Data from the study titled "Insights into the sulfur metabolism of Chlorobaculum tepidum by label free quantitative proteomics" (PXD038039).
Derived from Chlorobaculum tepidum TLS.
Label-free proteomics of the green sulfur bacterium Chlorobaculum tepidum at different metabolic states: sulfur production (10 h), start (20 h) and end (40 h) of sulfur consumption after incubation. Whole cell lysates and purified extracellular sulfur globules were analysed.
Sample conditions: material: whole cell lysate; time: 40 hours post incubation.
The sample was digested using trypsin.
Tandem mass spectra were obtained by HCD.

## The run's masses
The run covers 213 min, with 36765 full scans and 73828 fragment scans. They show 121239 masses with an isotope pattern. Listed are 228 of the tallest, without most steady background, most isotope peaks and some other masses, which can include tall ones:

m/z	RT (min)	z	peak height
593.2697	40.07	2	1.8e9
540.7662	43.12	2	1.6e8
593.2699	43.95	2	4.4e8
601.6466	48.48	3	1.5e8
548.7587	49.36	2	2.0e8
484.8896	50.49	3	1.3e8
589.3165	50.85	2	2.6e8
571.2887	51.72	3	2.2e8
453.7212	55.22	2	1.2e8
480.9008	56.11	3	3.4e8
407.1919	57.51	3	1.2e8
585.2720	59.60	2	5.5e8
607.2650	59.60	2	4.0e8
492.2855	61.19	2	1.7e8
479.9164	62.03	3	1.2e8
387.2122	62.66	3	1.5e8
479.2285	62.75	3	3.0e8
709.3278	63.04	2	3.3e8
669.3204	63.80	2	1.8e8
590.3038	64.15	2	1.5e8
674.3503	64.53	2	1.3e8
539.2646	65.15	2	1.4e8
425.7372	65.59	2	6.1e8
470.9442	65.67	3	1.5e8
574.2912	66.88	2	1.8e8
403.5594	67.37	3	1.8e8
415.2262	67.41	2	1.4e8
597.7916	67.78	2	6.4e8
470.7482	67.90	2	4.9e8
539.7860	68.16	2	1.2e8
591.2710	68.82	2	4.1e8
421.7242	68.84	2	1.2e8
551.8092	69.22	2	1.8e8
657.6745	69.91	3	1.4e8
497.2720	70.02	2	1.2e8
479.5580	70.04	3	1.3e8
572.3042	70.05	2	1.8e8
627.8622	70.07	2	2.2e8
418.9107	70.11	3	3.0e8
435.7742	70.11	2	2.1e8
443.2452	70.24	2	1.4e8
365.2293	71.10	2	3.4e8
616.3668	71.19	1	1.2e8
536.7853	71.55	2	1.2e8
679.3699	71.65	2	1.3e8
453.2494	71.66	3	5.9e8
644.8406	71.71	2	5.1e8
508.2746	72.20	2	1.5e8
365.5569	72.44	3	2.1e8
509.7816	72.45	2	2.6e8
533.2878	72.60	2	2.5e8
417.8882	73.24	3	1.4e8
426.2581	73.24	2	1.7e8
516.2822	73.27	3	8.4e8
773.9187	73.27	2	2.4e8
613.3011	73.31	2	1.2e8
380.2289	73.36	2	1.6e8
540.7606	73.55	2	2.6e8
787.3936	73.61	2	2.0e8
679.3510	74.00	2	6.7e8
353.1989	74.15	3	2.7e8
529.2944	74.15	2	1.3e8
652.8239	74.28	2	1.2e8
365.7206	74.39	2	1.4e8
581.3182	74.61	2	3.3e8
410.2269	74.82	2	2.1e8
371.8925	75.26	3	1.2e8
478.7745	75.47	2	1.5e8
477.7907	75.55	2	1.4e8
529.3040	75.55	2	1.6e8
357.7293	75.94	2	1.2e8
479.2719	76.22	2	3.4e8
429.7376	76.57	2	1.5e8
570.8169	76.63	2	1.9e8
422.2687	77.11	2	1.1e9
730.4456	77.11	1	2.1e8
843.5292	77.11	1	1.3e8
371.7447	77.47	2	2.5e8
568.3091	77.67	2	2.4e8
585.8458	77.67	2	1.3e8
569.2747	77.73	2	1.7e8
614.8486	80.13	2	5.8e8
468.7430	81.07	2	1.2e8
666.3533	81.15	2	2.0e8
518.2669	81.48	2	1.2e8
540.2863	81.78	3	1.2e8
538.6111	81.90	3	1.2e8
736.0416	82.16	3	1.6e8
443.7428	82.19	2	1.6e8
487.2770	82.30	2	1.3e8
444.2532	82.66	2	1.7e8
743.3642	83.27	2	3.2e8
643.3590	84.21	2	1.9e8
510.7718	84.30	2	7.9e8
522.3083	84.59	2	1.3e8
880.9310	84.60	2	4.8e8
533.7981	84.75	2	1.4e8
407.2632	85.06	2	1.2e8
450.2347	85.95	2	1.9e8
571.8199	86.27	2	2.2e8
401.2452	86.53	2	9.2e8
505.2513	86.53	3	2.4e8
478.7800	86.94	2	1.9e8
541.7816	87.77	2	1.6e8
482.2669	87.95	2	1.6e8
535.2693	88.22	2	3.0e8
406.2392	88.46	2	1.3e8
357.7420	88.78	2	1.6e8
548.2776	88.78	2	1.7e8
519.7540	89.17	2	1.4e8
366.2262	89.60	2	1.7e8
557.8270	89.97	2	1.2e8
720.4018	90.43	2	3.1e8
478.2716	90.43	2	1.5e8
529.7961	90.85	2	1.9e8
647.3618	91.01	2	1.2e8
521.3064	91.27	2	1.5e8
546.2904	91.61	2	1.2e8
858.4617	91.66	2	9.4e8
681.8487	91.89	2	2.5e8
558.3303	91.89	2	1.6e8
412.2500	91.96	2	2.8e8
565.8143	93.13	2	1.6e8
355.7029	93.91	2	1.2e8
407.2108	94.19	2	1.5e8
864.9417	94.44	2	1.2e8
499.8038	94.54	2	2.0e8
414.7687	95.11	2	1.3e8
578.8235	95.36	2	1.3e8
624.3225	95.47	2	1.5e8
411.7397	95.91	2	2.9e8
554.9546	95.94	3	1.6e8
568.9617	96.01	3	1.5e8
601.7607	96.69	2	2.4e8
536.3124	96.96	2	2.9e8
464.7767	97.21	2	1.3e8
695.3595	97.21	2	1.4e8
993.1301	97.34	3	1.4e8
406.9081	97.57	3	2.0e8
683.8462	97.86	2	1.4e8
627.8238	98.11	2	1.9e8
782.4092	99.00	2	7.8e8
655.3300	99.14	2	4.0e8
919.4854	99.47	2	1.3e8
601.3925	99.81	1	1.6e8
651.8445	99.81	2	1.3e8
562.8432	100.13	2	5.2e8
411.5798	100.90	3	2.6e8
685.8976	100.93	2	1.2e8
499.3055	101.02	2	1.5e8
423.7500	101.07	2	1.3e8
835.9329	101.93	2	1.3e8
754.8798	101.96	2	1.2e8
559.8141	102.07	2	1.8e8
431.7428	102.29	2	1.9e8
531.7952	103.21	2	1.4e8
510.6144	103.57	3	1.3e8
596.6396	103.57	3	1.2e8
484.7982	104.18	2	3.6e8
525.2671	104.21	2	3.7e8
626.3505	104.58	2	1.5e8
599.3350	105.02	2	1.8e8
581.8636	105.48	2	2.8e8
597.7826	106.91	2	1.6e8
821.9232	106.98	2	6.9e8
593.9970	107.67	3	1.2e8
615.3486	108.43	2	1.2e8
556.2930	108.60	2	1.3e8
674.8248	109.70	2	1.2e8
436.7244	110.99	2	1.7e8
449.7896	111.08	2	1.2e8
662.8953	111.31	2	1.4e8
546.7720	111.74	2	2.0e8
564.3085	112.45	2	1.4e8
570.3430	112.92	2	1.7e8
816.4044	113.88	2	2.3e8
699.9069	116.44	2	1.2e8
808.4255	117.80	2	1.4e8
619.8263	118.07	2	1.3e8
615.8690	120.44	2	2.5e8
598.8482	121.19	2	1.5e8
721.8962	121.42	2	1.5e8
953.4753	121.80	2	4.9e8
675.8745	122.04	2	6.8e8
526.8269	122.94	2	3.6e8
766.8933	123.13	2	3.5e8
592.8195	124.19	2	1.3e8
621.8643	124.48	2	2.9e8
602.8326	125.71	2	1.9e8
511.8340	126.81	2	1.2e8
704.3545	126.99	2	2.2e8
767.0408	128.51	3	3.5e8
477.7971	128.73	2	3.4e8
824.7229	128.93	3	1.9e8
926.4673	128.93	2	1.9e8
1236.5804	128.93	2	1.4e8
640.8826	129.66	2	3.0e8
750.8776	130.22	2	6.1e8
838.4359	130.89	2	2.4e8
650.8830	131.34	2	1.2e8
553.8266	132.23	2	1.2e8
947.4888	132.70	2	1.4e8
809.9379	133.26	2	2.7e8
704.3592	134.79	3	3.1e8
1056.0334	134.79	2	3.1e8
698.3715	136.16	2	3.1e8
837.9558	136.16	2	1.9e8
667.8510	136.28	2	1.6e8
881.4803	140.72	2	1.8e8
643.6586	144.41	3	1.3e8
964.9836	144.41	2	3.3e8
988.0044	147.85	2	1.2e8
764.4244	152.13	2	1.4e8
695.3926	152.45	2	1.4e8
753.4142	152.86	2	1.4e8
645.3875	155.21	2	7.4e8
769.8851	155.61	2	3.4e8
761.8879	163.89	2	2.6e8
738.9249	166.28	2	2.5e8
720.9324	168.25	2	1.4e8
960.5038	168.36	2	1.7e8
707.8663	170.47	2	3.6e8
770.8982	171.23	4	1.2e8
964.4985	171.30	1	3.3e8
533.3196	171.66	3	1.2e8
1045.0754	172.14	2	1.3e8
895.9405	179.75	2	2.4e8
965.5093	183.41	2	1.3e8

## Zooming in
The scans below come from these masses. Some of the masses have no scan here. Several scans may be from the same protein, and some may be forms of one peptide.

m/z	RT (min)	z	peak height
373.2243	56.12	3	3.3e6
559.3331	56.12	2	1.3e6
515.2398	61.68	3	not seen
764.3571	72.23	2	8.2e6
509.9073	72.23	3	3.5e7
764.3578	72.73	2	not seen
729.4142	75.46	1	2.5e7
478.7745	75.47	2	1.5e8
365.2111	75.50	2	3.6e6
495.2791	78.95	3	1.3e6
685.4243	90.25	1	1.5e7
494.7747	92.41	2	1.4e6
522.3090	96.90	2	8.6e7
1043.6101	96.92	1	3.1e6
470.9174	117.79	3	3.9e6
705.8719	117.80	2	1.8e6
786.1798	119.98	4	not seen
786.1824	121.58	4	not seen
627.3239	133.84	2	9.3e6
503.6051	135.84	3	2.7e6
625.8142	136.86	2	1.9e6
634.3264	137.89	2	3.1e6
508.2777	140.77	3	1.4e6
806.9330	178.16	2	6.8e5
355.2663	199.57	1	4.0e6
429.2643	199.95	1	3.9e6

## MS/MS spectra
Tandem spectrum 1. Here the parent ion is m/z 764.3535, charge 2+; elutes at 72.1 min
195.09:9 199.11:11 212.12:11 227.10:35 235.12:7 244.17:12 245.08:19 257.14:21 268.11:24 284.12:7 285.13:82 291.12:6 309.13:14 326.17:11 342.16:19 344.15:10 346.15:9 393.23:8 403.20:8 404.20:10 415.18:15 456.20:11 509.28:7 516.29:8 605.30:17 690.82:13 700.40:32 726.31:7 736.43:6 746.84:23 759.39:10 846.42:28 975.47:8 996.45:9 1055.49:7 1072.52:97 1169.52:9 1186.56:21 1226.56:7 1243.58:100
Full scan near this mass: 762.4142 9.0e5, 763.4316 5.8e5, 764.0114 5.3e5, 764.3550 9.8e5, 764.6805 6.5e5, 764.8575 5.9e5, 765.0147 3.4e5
Ion assignments:
- y4, 516.29
- y6 +GW, 759.39
- y7 +S, 846.42
- y8 +E, 975.47
- y9 +P, 1072.52
- y10 +N, 1186.56
- y11 +G, 1243.58
- y12 2+ +H, 690.82
- b2 +FH, 285.13
- b3 +G, 342.16
- b4 +N, 456.20
- y9-NH3, 1055.49
- y11-NH3, 1226.56
- a2, 257.14
- internal HG, 195.09
- internal PE-CO, 199.11
- internal PE, 227.10
- internal HGN, 309.13
Best candidate: FHGNPESGWNQVR
Confidence in the match: strong
Source protein: Uncharacterized protein (CT1305, Q8KCV5)

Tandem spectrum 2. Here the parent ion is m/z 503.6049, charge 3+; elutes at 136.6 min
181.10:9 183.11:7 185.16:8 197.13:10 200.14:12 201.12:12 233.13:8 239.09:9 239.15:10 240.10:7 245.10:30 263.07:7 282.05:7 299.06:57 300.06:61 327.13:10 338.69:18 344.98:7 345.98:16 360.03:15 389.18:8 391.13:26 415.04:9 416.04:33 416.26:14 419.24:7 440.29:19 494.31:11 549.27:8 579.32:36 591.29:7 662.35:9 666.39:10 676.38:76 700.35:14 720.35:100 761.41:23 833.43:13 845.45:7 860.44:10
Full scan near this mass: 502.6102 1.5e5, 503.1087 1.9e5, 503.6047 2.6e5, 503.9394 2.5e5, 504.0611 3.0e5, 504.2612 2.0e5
Ion assignments:
- y3 +QIR, 416.26
- y4 +Y, 579.32
- y5 +P, 676.38
- y5 2+, 338.69
- b3 +VRY, 419.24
- b5 +WD, 720.35
- b6 +L, 833.43
- b2-NH3, 239.15
- internal PYQ, 389.18
Best candidate: VRYWDLPYQIR
Confidence in the match: very strong
Source protein: Uncharacterized protein (CT1305, Q8KCV5)

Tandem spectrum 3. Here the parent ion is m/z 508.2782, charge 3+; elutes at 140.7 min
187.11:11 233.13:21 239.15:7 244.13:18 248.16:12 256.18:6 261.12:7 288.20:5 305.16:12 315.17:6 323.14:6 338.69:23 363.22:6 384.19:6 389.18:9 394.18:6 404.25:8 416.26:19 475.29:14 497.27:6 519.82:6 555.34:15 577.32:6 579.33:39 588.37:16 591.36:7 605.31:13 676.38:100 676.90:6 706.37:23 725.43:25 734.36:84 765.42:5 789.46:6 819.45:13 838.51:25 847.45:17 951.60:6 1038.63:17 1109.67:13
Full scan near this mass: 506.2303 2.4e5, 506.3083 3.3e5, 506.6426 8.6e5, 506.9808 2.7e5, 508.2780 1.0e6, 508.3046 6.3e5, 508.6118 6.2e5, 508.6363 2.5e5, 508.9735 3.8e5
Ion assignments:
- y2 +LR, 288.20
- y3 +Q, 416.26
- y4 +Y, 579.33
- y5 +P, 676.38
- y5 2+, 338.69
- y6 +L, 789.46
- b2 +VR, 256.18
- b4 +YW, 605.31
- b5 +E, 734.36
- b6 +L, 847.45
- b2-NH3, 239.15
- a4, 577.32
- a5, 706.37
- a6, 819.45
- internal PY-CO, 233.13
- internal PY, 261.12
- internal PYQ, 389.18
Best candidate: VRYWELPYQLR
Confidence in the match: very strong
Source protein: Uncharacterized protein (CT1305, Q8KCV5)
Probable second peptide in the scan: AVSGVASIIHLAGVTK (3+), giving y2 248.16, b4 315.17, y4 404.25, y5 475.29, y6 588.37, y7 725.43, y8 838.51, y9 951.60, y10 1038.63, y11 1109.67

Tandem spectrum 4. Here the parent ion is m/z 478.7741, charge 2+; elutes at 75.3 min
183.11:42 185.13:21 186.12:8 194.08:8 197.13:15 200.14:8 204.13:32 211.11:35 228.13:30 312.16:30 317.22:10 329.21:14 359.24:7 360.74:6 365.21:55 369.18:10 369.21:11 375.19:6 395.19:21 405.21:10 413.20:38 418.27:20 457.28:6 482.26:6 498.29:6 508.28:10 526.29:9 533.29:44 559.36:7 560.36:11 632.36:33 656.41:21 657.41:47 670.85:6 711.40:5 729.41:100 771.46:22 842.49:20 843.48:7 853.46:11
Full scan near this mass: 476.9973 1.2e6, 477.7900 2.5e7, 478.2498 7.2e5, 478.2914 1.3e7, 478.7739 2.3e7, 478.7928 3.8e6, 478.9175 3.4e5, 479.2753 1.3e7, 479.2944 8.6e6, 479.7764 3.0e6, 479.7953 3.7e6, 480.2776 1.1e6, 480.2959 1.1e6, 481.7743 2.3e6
Ion assignments:
- y2 +GK, 204.13
- y3 +I, 317.22
- y4 +T, 418.27
- y5 +D, 533.29
- y6 +V, 632.36
- y7 +P, 729.41
- y7 2+, 365.21
- b2 +LN, 228.13
- y2-H2O, 186.12
- y7-H2O, 711.40
- b2-NH3, 211.11
- a2, 200.14
- internal PV, 197.13
- internal PVD, 312.16
- internal PVDT, 413.20
- internal PVDTI, 526.29
Best candidate: LNPVDTIGK
Confidence in the match: very strong
Source protein: Chlorosome protein J (csmJ, O68983)

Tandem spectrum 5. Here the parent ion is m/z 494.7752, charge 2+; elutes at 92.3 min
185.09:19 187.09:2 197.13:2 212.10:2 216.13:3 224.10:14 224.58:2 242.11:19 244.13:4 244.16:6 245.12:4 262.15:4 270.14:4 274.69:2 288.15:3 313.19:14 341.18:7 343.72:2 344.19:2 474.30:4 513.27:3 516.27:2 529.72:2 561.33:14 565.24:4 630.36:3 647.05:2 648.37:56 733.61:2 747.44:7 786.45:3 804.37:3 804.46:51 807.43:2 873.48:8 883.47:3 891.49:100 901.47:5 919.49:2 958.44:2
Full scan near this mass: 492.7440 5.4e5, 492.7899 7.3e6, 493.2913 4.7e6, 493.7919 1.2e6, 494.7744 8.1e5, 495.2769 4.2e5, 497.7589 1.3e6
Ion assignments:
- y2 +SR, 262.15
- y4 +IV, 474.30
- y5 +S, 561.33
- y6 +S, 648.37
- y7 +V, 747.44
- y8 +G, 804.46
- y9 +S, 891.49
- b2 +PS, 185.09
- b3 +G, 242.11
- b4 +V, 341.18
- y2-NH3, 245.12
- y3-NH3, 344.19
- y6-H2O, 630.36
- y8-H2O, 786.45
- y9-H2O, 873.48
- b3-H2O, 224.10
- a4, 313.19
- internal SGV, 244.13
- internal SSI-H2O, 270.14
- internal SSI, 288.15
Best candidate: PSGVSSIVSR
Confidence in the match: very strong
Source protein: Chlorosome protein J (csmJ, O68983)

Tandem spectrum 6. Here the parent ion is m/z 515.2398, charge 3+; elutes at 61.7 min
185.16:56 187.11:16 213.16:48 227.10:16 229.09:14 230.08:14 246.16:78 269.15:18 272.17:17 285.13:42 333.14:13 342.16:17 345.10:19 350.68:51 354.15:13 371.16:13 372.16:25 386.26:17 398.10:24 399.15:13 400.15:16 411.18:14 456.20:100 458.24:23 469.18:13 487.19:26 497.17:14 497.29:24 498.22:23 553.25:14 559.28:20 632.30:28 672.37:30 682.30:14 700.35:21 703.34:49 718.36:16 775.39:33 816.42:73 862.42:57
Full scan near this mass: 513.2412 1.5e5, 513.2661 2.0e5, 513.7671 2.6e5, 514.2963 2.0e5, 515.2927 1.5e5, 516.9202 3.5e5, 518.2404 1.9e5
Compared with scan 1, this peptide measures about 16.01 Da heavier. Shared peaks include scan 1's b2, b3 and b4. Moved by the same mass: that scan's y6 to 775.39, y7 to 862.42.
Ion assignments:
- y5, 718.36
- y6 +G, 775.39
- y7 +S, 862.42
- b2 +FH, 285.13
- b3 +G, 342.16
- b4 +N, 456.20
- b5 +P, 553.25
- b6 +E, 682.30
- b6-NH3 2+, 333.14
- internal PESG, 371.16
Best candidate: FHGNPESGW[Oxidation]NQVR
Confidence in the match: moderate
Source protein: Uncharacterized protein (CT1305, Q8KCV5), if the peptide is right

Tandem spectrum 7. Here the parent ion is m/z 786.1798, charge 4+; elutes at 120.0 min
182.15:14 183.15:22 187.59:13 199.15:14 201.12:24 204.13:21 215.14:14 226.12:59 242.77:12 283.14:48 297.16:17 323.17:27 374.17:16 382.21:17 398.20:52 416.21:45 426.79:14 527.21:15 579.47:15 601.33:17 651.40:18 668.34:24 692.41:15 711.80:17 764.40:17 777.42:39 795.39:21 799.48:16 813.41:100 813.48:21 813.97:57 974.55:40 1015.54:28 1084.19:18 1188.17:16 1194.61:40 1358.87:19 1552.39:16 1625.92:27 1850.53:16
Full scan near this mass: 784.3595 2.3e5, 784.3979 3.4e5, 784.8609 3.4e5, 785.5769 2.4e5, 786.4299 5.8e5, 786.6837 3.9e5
Ion assignments:
- y2 +GK, 204.13
- y4 +PD, 416.21
- y6 +GK, 601.33
- y8 +PD, 813.41
- y12, 1194.61
- b6, 668.34
- b15, 1625.92
- b15 2+, 813.48
- b18 2+ +PPQ, 974.55
- y4-H2O, 398.20
- y8-H2O, 795.39
- b7-NH3, 764.40
- b7-H2O 2+, 382.21
- a2, 215.14
- internal PQ, 226.12
- internal PQG, 283.14
- internal PQA, 297.16
- internal PPQ, 323.17
Best candidate: LEGRPDLKPLPLPQAPPQPQGVPDGKPDGK
Confidence in the match: weak
Source protein: Uncharacterized protein (CT1305, Q8KCV5), if the peptide is right

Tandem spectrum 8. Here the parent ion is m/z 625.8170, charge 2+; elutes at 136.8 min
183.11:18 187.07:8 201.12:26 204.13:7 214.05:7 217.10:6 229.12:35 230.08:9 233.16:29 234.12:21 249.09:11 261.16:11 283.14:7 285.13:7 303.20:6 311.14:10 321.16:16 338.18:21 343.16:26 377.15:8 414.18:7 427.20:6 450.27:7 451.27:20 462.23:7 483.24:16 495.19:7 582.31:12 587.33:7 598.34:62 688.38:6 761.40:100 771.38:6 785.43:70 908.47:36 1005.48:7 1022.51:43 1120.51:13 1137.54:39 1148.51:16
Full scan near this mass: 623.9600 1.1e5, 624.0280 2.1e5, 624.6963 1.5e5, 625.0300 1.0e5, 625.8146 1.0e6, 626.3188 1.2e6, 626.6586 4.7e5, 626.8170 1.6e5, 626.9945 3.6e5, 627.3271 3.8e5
Ion assignments:
- y2 +YR, 338.18
- y3 +I, 451.27
- y4 +F, 598.34
- y5 +Y, 761.40
- y6 +F, 908.47
- y7 +N, 1022.51
- y8 +D, 1137.54
- b2 +LD, 229.12
- b3 +N, 343.16
- y2-NH3, 321.16
- y7-NH3, 1005.48
- y8-NH3, 1120.51
- a2, 201.12
- internal DN, 230.08
- internal FY-CO, 283.14
- internal FY, 311.14
- internal DNF, 377.15
Best candidate: LDNFYFIYR
Confidence in the match: very strong
Source protein: Uncharacterized protein (CT1305, Q8KCV5)
Probable second peptide in the scan: LFTM[Oxidation]LGENGIPTHFVGK (3+), giving y2 204.13, b2 261.16, y3 303.20, y4 450.27, y5 587.33, y6 688.38, y7 785.43

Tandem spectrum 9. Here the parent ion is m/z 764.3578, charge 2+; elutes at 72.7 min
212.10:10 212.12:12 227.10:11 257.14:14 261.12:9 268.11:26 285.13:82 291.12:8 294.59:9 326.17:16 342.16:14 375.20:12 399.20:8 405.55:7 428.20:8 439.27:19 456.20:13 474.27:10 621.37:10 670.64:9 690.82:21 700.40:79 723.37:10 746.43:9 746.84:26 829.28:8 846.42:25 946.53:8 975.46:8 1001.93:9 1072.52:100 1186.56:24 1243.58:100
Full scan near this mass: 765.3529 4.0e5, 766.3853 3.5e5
The same precursor as scan 1. Shared peaks include that scan's b3, b4, y7, y8, y9, y10, y11 and y12 2+.
Ion assignments:
- y7, 846.42
- y8 +E, 975.46
- y9 +P, 1072.52
- y10 +N, 1186.56
- y11 +G, 1243.58
- y12 2+ +H, 690.82
- b2 +FH, 285.13
- b3 +G, 342.16
- b4 +N, 456.20
- a2, 257.14
- a4, 428.20
- internal NP, 212.10
- internal PE, 227.10
Best candidate: FHGNPESGWNQVR
Confidence in the match: very strong
Source protein: Uncharacterized protein (CT1305, Q8KCV5)

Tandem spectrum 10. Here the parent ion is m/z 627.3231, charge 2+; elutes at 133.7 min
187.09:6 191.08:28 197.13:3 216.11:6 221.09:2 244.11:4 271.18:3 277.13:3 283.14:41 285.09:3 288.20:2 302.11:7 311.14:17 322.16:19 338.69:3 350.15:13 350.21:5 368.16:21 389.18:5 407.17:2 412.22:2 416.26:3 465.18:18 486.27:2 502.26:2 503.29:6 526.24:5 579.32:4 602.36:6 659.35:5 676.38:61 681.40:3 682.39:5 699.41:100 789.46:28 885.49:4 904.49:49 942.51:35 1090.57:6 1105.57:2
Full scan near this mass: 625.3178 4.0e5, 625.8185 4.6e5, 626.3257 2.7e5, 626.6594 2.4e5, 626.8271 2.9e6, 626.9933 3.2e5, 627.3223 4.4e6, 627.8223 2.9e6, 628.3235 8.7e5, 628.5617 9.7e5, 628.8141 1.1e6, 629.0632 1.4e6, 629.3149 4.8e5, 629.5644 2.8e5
Compared with scan 2, this peptide measures about 255.16 Da lighter. Shared peaks include that scan's y3, y4, y5 and y5 2+. Moved by the same mass: that scan's b5 to 465.18 (b3 here).
Ion assignments:
- y2 +IR, 288.20
- y3 +Q, 416.26
- y4 +Y, 579.32
- y5 +P, 676.38
- y5 2+, 338.69
- y6 +L, 789.46
- y7 +D, 904.49
- y8 +W, 1090.57
- b2 +YW, 350.15
- b3 +D, 465.18
- y2-NH3, 271.18
- y5-NH3, 659.35
- a2, 322.16
- internal PYQ, 389.18
- internal LPYQ, 502.26
Best candidate: YWDLPYQIR
Confidence in the match: strong
Source protein: Uncharacterized protein (CT1305, Q8KCV5)
Probable second peptide in the scan: FYGWPVSQLR (2+), giving b2 311.14, b3 368.16, y4 503.29, y5 602.36, y6 699.41, y7 885.49, y8 942.51

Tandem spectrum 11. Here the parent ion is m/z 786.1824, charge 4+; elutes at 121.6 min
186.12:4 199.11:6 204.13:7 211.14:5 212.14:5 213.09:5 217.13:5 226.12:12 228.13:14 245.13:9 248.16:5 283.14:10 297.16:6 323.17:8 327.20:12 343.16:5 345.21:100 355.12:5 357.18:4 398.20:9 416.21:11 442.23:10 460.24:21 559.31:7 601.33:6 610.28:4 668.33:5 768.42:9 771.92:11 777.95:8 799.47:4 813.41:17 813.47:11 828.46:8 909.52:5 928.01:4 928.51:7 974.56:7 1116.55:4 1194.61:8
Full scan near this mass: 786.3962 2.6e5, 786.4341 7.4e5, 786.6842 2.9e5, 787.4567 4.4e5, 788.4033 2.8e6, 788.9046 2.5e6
Ion assignments:
- y2 +GK, 204.13
- y4 +PD, 416.21
- y6 +GK, 601.33
- y8 +PD, 813.41
- y12, 1194.61
- b6, 668.33
- b8 +LK, 909.52
- b14 2+, 777.95
- b15 2+ +A, 813.47
- b18 2+ +PPQ, 974.56
- y2-H2O, 186.12
- y4-H2O, 398.20
- internal PQG, 283.14
- internal PQA, 297.16
- internal PPQ, 323.17
- internal PDGKPD, 610.28
Best candidate: LEGRPDLKPLPLPQAPPQPQGVPDGKPDGK
Confidence in the match: strong
Source protein: Uncharacterized protein (CT1305, Q8KCV5)

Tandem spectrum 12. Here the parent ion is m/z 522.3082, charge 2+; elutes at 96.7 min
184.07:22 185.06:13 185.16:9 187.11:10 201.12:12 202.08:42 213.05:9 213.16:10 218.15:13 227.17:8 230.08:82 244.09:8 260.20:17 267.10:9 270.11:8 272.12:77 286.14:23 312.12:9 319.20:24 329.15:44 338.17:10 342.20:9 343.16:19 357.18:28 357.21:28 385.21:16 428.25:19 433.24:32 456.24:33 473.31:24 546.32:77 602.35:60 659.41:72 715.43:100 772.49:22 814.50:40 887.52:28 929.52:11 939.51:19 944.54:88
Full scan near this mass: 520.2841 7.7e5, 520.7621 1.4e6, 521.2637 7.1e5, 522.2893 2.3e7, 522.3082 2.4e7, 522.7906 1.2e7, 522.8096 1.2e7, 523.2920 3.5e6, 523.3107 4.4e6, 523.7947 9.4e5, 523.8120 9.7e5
Ion assignments:
- y2 +AK, 218.15
- y3 +T, 319.20
- y4 +N, 433.24
- y5 +L, 546.32
- y6 +L, 659.41
- y7 +L, 772.49
- y8 +D, 887.52
- y9 +G, 944.54
- b3 +VGD, 272.12
- b4 +L, 385.21
- y2-NH3, 201.12
- a4, 357.21
- internal GDL, 286.14
- internal DLL, 342.20
Best candidate: VGDLLLNTAK
Confidence in the match: very strong
Source protein: Chlorosome protein J (csmJ, O68983)
Probable second peptide in the scan: NDVIENVIK (2+), giving b2 230.08, y2 260.20, b3 329.15, y4 473.31, y5 602.35, y6 715.43, y7 814.50

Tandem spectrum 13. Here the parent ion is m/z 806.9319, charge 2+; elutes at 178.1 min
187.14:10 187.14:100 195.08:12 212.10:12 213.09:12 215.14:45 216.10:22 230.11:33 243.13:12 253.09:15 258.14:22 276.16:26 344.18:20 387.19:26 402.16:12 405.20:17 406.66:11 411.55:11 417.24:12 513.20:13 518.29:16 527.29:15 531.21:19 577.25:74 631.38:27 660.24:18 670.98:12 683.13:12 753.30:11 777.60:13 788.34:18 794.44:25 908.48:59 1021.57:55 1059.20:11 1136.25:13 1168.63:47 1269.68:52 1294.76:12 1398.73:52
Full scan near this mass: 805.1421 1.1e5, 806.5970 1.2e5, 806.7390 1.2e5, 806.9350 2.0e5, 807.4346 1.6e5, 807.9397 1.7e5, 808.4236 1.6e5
Ion assignments:
- y3 +LER, 417.24
- y4 +T, 518.29
- y5 +L, 631.38
- y6 +Y, 794.44
- y7 +N, 908.48
- y8 +L, 1021.57
- y9 +F, 1168.63
- y10 +T, 1269.68
- y11 +E, 1398.73
- b2 +TL, 215.14
- b3 +E, 344.18
- a2, 187.14
- internal LE, 243.13
Best candidate: TLETFLNYLTLER
Confidence in the match: very strong
Source protein: Tyrosine recombinase XerD (xerD, Q8KET0)

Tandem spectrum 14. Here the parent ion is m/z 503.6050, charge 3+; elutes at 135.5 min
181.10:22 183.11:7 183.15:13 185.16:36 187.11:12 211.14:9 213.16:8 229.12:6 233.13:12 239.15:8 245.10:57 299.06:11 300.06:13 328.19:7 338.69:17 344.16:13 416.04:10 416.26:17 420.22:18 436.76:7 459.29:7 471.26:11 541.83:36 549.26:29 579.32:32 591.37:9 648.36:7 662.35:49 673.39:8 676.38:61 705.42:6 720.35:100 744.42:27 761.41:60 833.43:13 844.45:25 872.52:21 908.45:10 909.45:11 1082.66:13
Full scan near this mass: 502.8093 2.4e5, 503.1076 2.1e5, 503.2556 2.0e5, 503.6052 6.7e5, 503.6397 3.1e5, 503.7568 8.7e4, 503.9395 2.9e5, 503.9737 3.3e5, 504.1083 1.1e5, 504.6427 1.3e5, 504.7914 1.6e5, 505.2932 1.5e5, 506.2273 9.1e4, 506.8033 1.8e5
The same precursor as scan 2. Recurring here: scan 2's b5, b6, y3, y4, y5 and y5 2+.
Ion assignments:
- y3 +QIR, 416.26
- y4 +Y, 579.32
- y5 +P, 676.38
- y5 2+, 338.69
- b5, 720.35
- b6 +L, 833.43
- b2-NH3, 239.15
Best candidate: VRYWDLPYQIR
Confidence in the match: strong
Source protein: Uncharacterized protein (CT1305, Q8KCV5)
Probable second peptide in the scan: VLDVPLKAVDQLAK (3+), giving b2 213.16, b3 328.19, y4 459.29, y6 673.39, y7 744.42, y8 872.52, y10 1082.66

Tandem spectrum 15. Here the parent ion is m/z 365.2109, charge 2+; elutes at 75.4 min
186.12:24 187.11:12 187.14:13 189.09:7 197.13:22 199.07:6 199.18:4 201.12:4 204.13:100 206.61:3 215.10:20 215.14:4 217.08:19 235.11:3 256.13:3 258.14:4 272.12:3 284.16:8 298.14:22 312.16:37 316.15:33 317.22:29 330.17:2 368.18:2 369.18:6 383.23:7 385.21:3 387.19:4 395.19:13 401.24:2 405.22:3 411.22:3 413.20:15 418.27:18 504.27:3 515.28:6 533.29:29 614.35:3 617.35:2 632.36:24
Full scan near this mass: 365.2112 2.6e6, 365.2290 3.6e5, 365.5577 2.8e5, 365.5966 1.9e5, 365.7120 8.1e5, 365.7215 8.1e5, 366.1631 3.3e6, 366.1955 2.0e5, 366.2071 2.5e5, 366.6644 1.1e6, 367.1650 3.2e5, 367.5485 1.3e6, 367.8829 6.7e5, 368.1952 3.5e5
Compared with scan 4, this peptide measures about 227.13 Da lighter. The two peak together, so the shorter may have broken off the longer in the ion source. Shared peaks include scan 4's y2, y3, y4, y5 and y6.
Ion assignments:
- y2 +GK, 204.13
- y3 +I, 317.22
- y4 +T, 418.27
- y5 +D, 533.29
- y6 +V, 632.36
- b2 +PV, 197.13
- b3 +D, 312.16
- b4 +T, 413.20
- y2-H2O, 186.12
- y2-NH3, 187.11
- y4-NH3, 401.24
- y4-NH3 2+, 201.12
- y5-H2O, 515.28
- y5-H2O 2+, 258.14
- y6-H2O, 614.35
- b4-H2O, 395.19
- a3, 284.16
- a4, 385.21
- internal TI-CO, 187.14
- internal DT-CO, 189.09
- internal DT-H2O, 199.07
- internal VD, 215.10
- internal TI, 215.14
- internal DT, 217.08
- internal VDT-H2O, 298.14
- internal VDT, 316.15
- internal DTI, 330.17
- internal DTIG, 387.19
Best candidate: PVDTIGK
Confidence in the match: very strong
Source protein: Chlorosome protein J (csmJ, O68983)

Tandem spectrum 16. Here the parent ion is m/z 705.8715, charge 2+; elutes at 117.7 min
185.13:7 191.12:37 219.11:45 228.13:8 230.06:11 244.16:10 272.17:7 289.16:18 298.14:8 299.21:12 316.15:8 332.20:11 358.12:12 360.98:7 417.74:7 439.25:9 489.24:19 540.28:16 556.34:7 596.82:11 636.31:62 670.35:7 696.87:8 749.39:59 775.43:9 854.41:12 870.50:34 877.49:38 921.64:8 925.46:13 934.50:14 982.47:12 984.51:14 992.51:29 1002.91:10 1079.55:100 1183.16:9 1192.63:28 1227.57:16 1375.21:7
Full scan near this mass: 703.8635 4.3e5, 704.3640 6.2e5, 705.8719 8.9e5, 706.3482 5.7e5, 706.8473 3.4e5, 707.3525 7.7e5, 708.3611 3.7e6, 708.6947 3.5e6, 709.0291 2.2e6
Ion assignments:
- y3 +GGR, 289.16
- y5 +AE, 489.24
- y6 +F, 636.31
- y7 +L, 749.39
- y8 +K, 877.49
- y8 2+, 439.25
- y9 +D, 992.51
- y10 +S, 1079.55
- y10 2+, 540.28
- y11 +I, 1192.63
- y11 2+, 596.82
- y12 2+ +F, 670.35
- b2 +AF, 219.11
- b3 +I, 332.20
- b7, 775.43
- a2, 191.12
- precursor-H2O 2+, 696.87
- internal ISD-H2O, 298.14
- internal ISD, 316.15
Best candidate: AFISDKLFAEGGR
Confidence in the match: very strong
Source protein: Chlorosome protein J (csmJ, O68983)

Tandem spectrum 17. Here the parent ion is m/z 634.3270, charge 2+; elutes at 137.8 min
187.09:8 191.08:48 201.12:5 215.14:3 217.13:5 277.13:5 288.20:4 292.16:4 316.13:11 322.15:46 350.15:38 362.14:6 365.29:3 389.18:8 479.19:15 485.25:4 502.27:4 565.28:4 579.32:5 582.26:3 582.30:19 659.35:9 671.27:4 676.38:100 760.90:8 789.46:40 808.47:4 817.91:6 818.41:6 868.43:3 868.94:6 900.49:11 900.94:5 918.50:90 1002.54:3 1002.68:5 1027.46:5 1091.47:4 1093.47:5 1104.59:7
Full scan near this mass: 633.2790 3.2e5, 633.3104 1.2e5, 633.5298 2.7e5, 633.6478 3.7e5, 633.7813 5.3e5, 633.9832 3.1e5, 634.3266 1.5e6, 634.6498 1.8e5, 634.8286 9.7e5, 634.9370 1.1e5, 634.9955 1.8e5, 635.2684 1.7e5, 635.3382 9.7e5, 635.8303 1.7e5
Compared with scan 3, this peptide measures about 255.17 Da lighter. The peaks in common include that scan's y2, y4, y5 and y6. Moved by the same mass: that scan's b4 to 350.15 (b2 here), b5 to 479.19 (b3 here).
Ion assignments:
- y2 +LR, 288.20
- y4 +YQ, 579.32
- y5 +P, 676.38
- y6 +L, 789.46
- y7 +E, 918.50
- y8 +W, 1104.59
- b2 +YW, 350.15
- b3 +E, 479.19
- y5-NH3, 659.35
- y7-H2O, 900.49
- a2, 322.15
- internal WE, 316.13
- internal PYQ, 389.18
- internal LPYQ, 502.27
Best candidate: YWELPYQLR
Confidence in the match: very strong
Source protein: Uncharacterized protein (CT1305, Q8KCV5)
Probable second peptide in the scan: VTDIM[Oxidation]RDEDLLPFYR (3+), giving b2 201.12, y3 485.25, y4 582.30, y6 808.47, b9 1091.47

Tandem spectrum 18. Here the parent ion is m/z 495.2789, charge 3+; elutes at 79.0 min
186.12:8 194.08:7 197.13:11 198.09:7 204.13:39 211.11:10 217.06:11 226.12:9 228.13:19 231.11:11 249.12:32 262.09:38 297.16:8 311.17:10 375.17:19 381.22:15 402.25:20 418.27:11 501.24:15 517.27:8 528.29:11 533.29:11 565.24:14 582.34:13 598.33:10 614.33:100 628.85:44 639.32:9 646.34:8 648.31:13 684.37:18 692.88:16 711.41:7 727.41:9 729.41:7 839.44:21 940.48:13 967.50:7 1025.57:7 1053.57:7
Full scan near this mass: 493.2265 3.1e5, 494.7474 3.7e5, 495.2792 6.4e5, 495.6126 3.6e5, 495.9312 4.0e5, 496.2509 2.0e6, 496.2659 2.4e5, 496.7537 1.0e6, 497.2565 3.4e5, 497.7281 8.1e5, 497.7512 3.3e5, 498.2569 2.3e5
Relative to scan 4, the neutral mass is about 527.28 Da heavier. Recurring here: that scan's y2, y4, y5 and y7. Shifted by that mass, divided by the ion's charge: scan 4's y7 2+ to 628.85 (y12 2+ here).
Ion assignments:
- y2 +GK, 204.13
- y4 +TI, 418.27
- y5 +D, 533.29
- y7 +PV, 729.41
- y12 2+, 628.85
- y13 2+ +Q, 692.88
- b2 +VQ, 228.13
- b5 +SGR, 528.29
- y2-H2O, 186.12
- y13-NH3 2+, 684.37
- b2-NH3, 211.11
- b3-H2O, 297.16
- internal NPV, 311.17
Best candidate: VQSGRLNPVDTIGK
Confidence in the match: very strong
Source protein: Chlorosome protein J (csmJ, O68983)
Probable second peptide in the scan: ARELQLEPM[Oxidation]VQR (3+), giving y3 402.25, b5 598.33, y5 646.34, b6 711.41

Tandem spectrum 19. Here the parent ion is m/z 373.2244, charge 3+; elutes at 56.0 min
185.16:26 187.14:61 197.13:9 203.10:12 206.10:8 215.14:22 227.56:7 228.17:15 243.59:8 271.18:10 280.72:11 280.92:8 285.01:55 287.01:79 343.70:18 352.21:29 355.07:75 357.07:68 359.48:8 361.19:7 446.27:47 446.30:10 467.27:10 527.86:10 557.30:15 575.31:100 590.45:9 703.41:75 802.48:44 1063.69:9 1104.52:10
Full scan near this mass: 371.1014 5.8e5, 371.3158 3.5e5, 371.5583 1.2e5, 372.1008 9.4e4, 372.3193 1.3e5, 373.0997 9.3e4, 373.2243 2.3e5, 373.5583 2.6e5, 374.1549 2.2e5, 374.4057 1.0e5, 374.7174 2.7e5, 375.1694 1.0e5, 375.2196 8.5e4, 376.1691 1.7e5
Ion assignments:
- y4, 446.27
- y5 +E, 575.31
- y6 +K, 703.41
- y6 2+, 352.21
- y7 +V, 802.48
- b2 +TT, 203.10
- y2-NH3, 271.18
- y5-H2O, 557.30
- y6-NH3 2+, 343.70
Best candidate: TTIVKEGTIR
Confidence in the match: very strong
Source protein: Chlorosome protein J (csmJ, O68983)

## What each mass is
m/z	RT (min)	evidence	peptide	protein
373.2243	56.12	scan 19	TTIVKEGTIR	csmJ
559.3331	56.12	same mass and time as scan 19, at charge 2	TTIVKEGTIR	csmJ
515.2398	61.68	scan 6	FHGNPESGW[Oxidation]NQVR (uncertain)	Uncharacterized protein (Q8KCV5), if the peptide is right
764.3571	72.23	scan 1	FHGNPESGWNQVR	Uncharacterized protein (Q8KCV5)
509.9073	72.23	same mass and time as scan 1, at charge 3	FHGNPESGWNQVR	Uncharacterized protein (Q8KCV5)
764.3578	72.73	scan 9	FHGNPESGWNQVR	Uncharacterized protein (Q8KCV5)
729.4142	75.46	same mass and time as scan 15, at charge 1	PVDTIGK	csmJ
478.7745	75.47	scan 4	LNPVDTIGK	csmJ
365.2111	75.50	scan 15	PVDTIGK	csmJ
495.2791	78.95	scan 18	VQSGRLNPVDTIGK	csmJ
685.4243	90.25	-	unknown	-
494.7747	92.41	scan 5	PSGVSSIVSR	csmJ
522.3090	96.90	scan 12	VGDLLLNTAK	csmJ
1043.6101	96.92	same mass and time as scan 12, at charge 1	VGDLLLNTAK	csmJ
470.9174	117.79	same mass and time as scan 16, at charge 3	AFISDKLFAEGGR	csmJ
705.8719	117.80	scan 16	AFISDKLFAEGGR	csmJ
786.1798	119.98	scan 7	LEGRPDLKPLPLPQAPPQPQGVPDGKPDGK (uncertain)	Uncharacterized protein (Q8KCV5), if the peptide is right
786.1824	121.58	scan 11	LEGRPDLKPLPLPQAPPQPQGVPDGKPDGK	Uncharacterized protein (Q8KCV5)
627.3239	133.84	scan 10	YWDLPYQIR	Uncharacterized protein (Q8KCV5)
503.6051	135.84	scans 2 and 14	VRYWDLPYQIR	Uncharacterized protein (Q8KCV5)
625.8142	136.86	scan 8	LDNFYFIYR	Uncharacterized protein (Q8KCV5)
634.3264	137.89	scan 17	YWELPYQLR	Uncharacterized protein (Q8KCV5)
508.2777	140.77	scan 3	VRYWELPYQLR	Uncharacterized protein (Q8KCV5)
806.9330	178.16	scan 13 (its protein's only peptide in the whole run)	TLETFLNYLTLER	xerD (rests on one peptide)
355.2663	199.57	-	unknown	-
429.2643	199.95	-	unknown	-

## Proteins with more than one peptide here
- Scans 1, 2, 3, 8, 9, 10, 11, 14 and 17: 7 peptides of Uncharacterized protein (CT1305, Q8KCV5). These scans cover residues 137-147, 216-224, 241-251, 319-348 and 449-461 of its 461 residues. Scans 6 and 7 may belong here too.
- Scans 4, 5, 12, 15, 16, 18 and 19: 7 peptides of Chlorosome protein J (csmJ, O68983). These scans cover residues 14-23, 62-74, 79-88 and 124-147 of its 225 residues.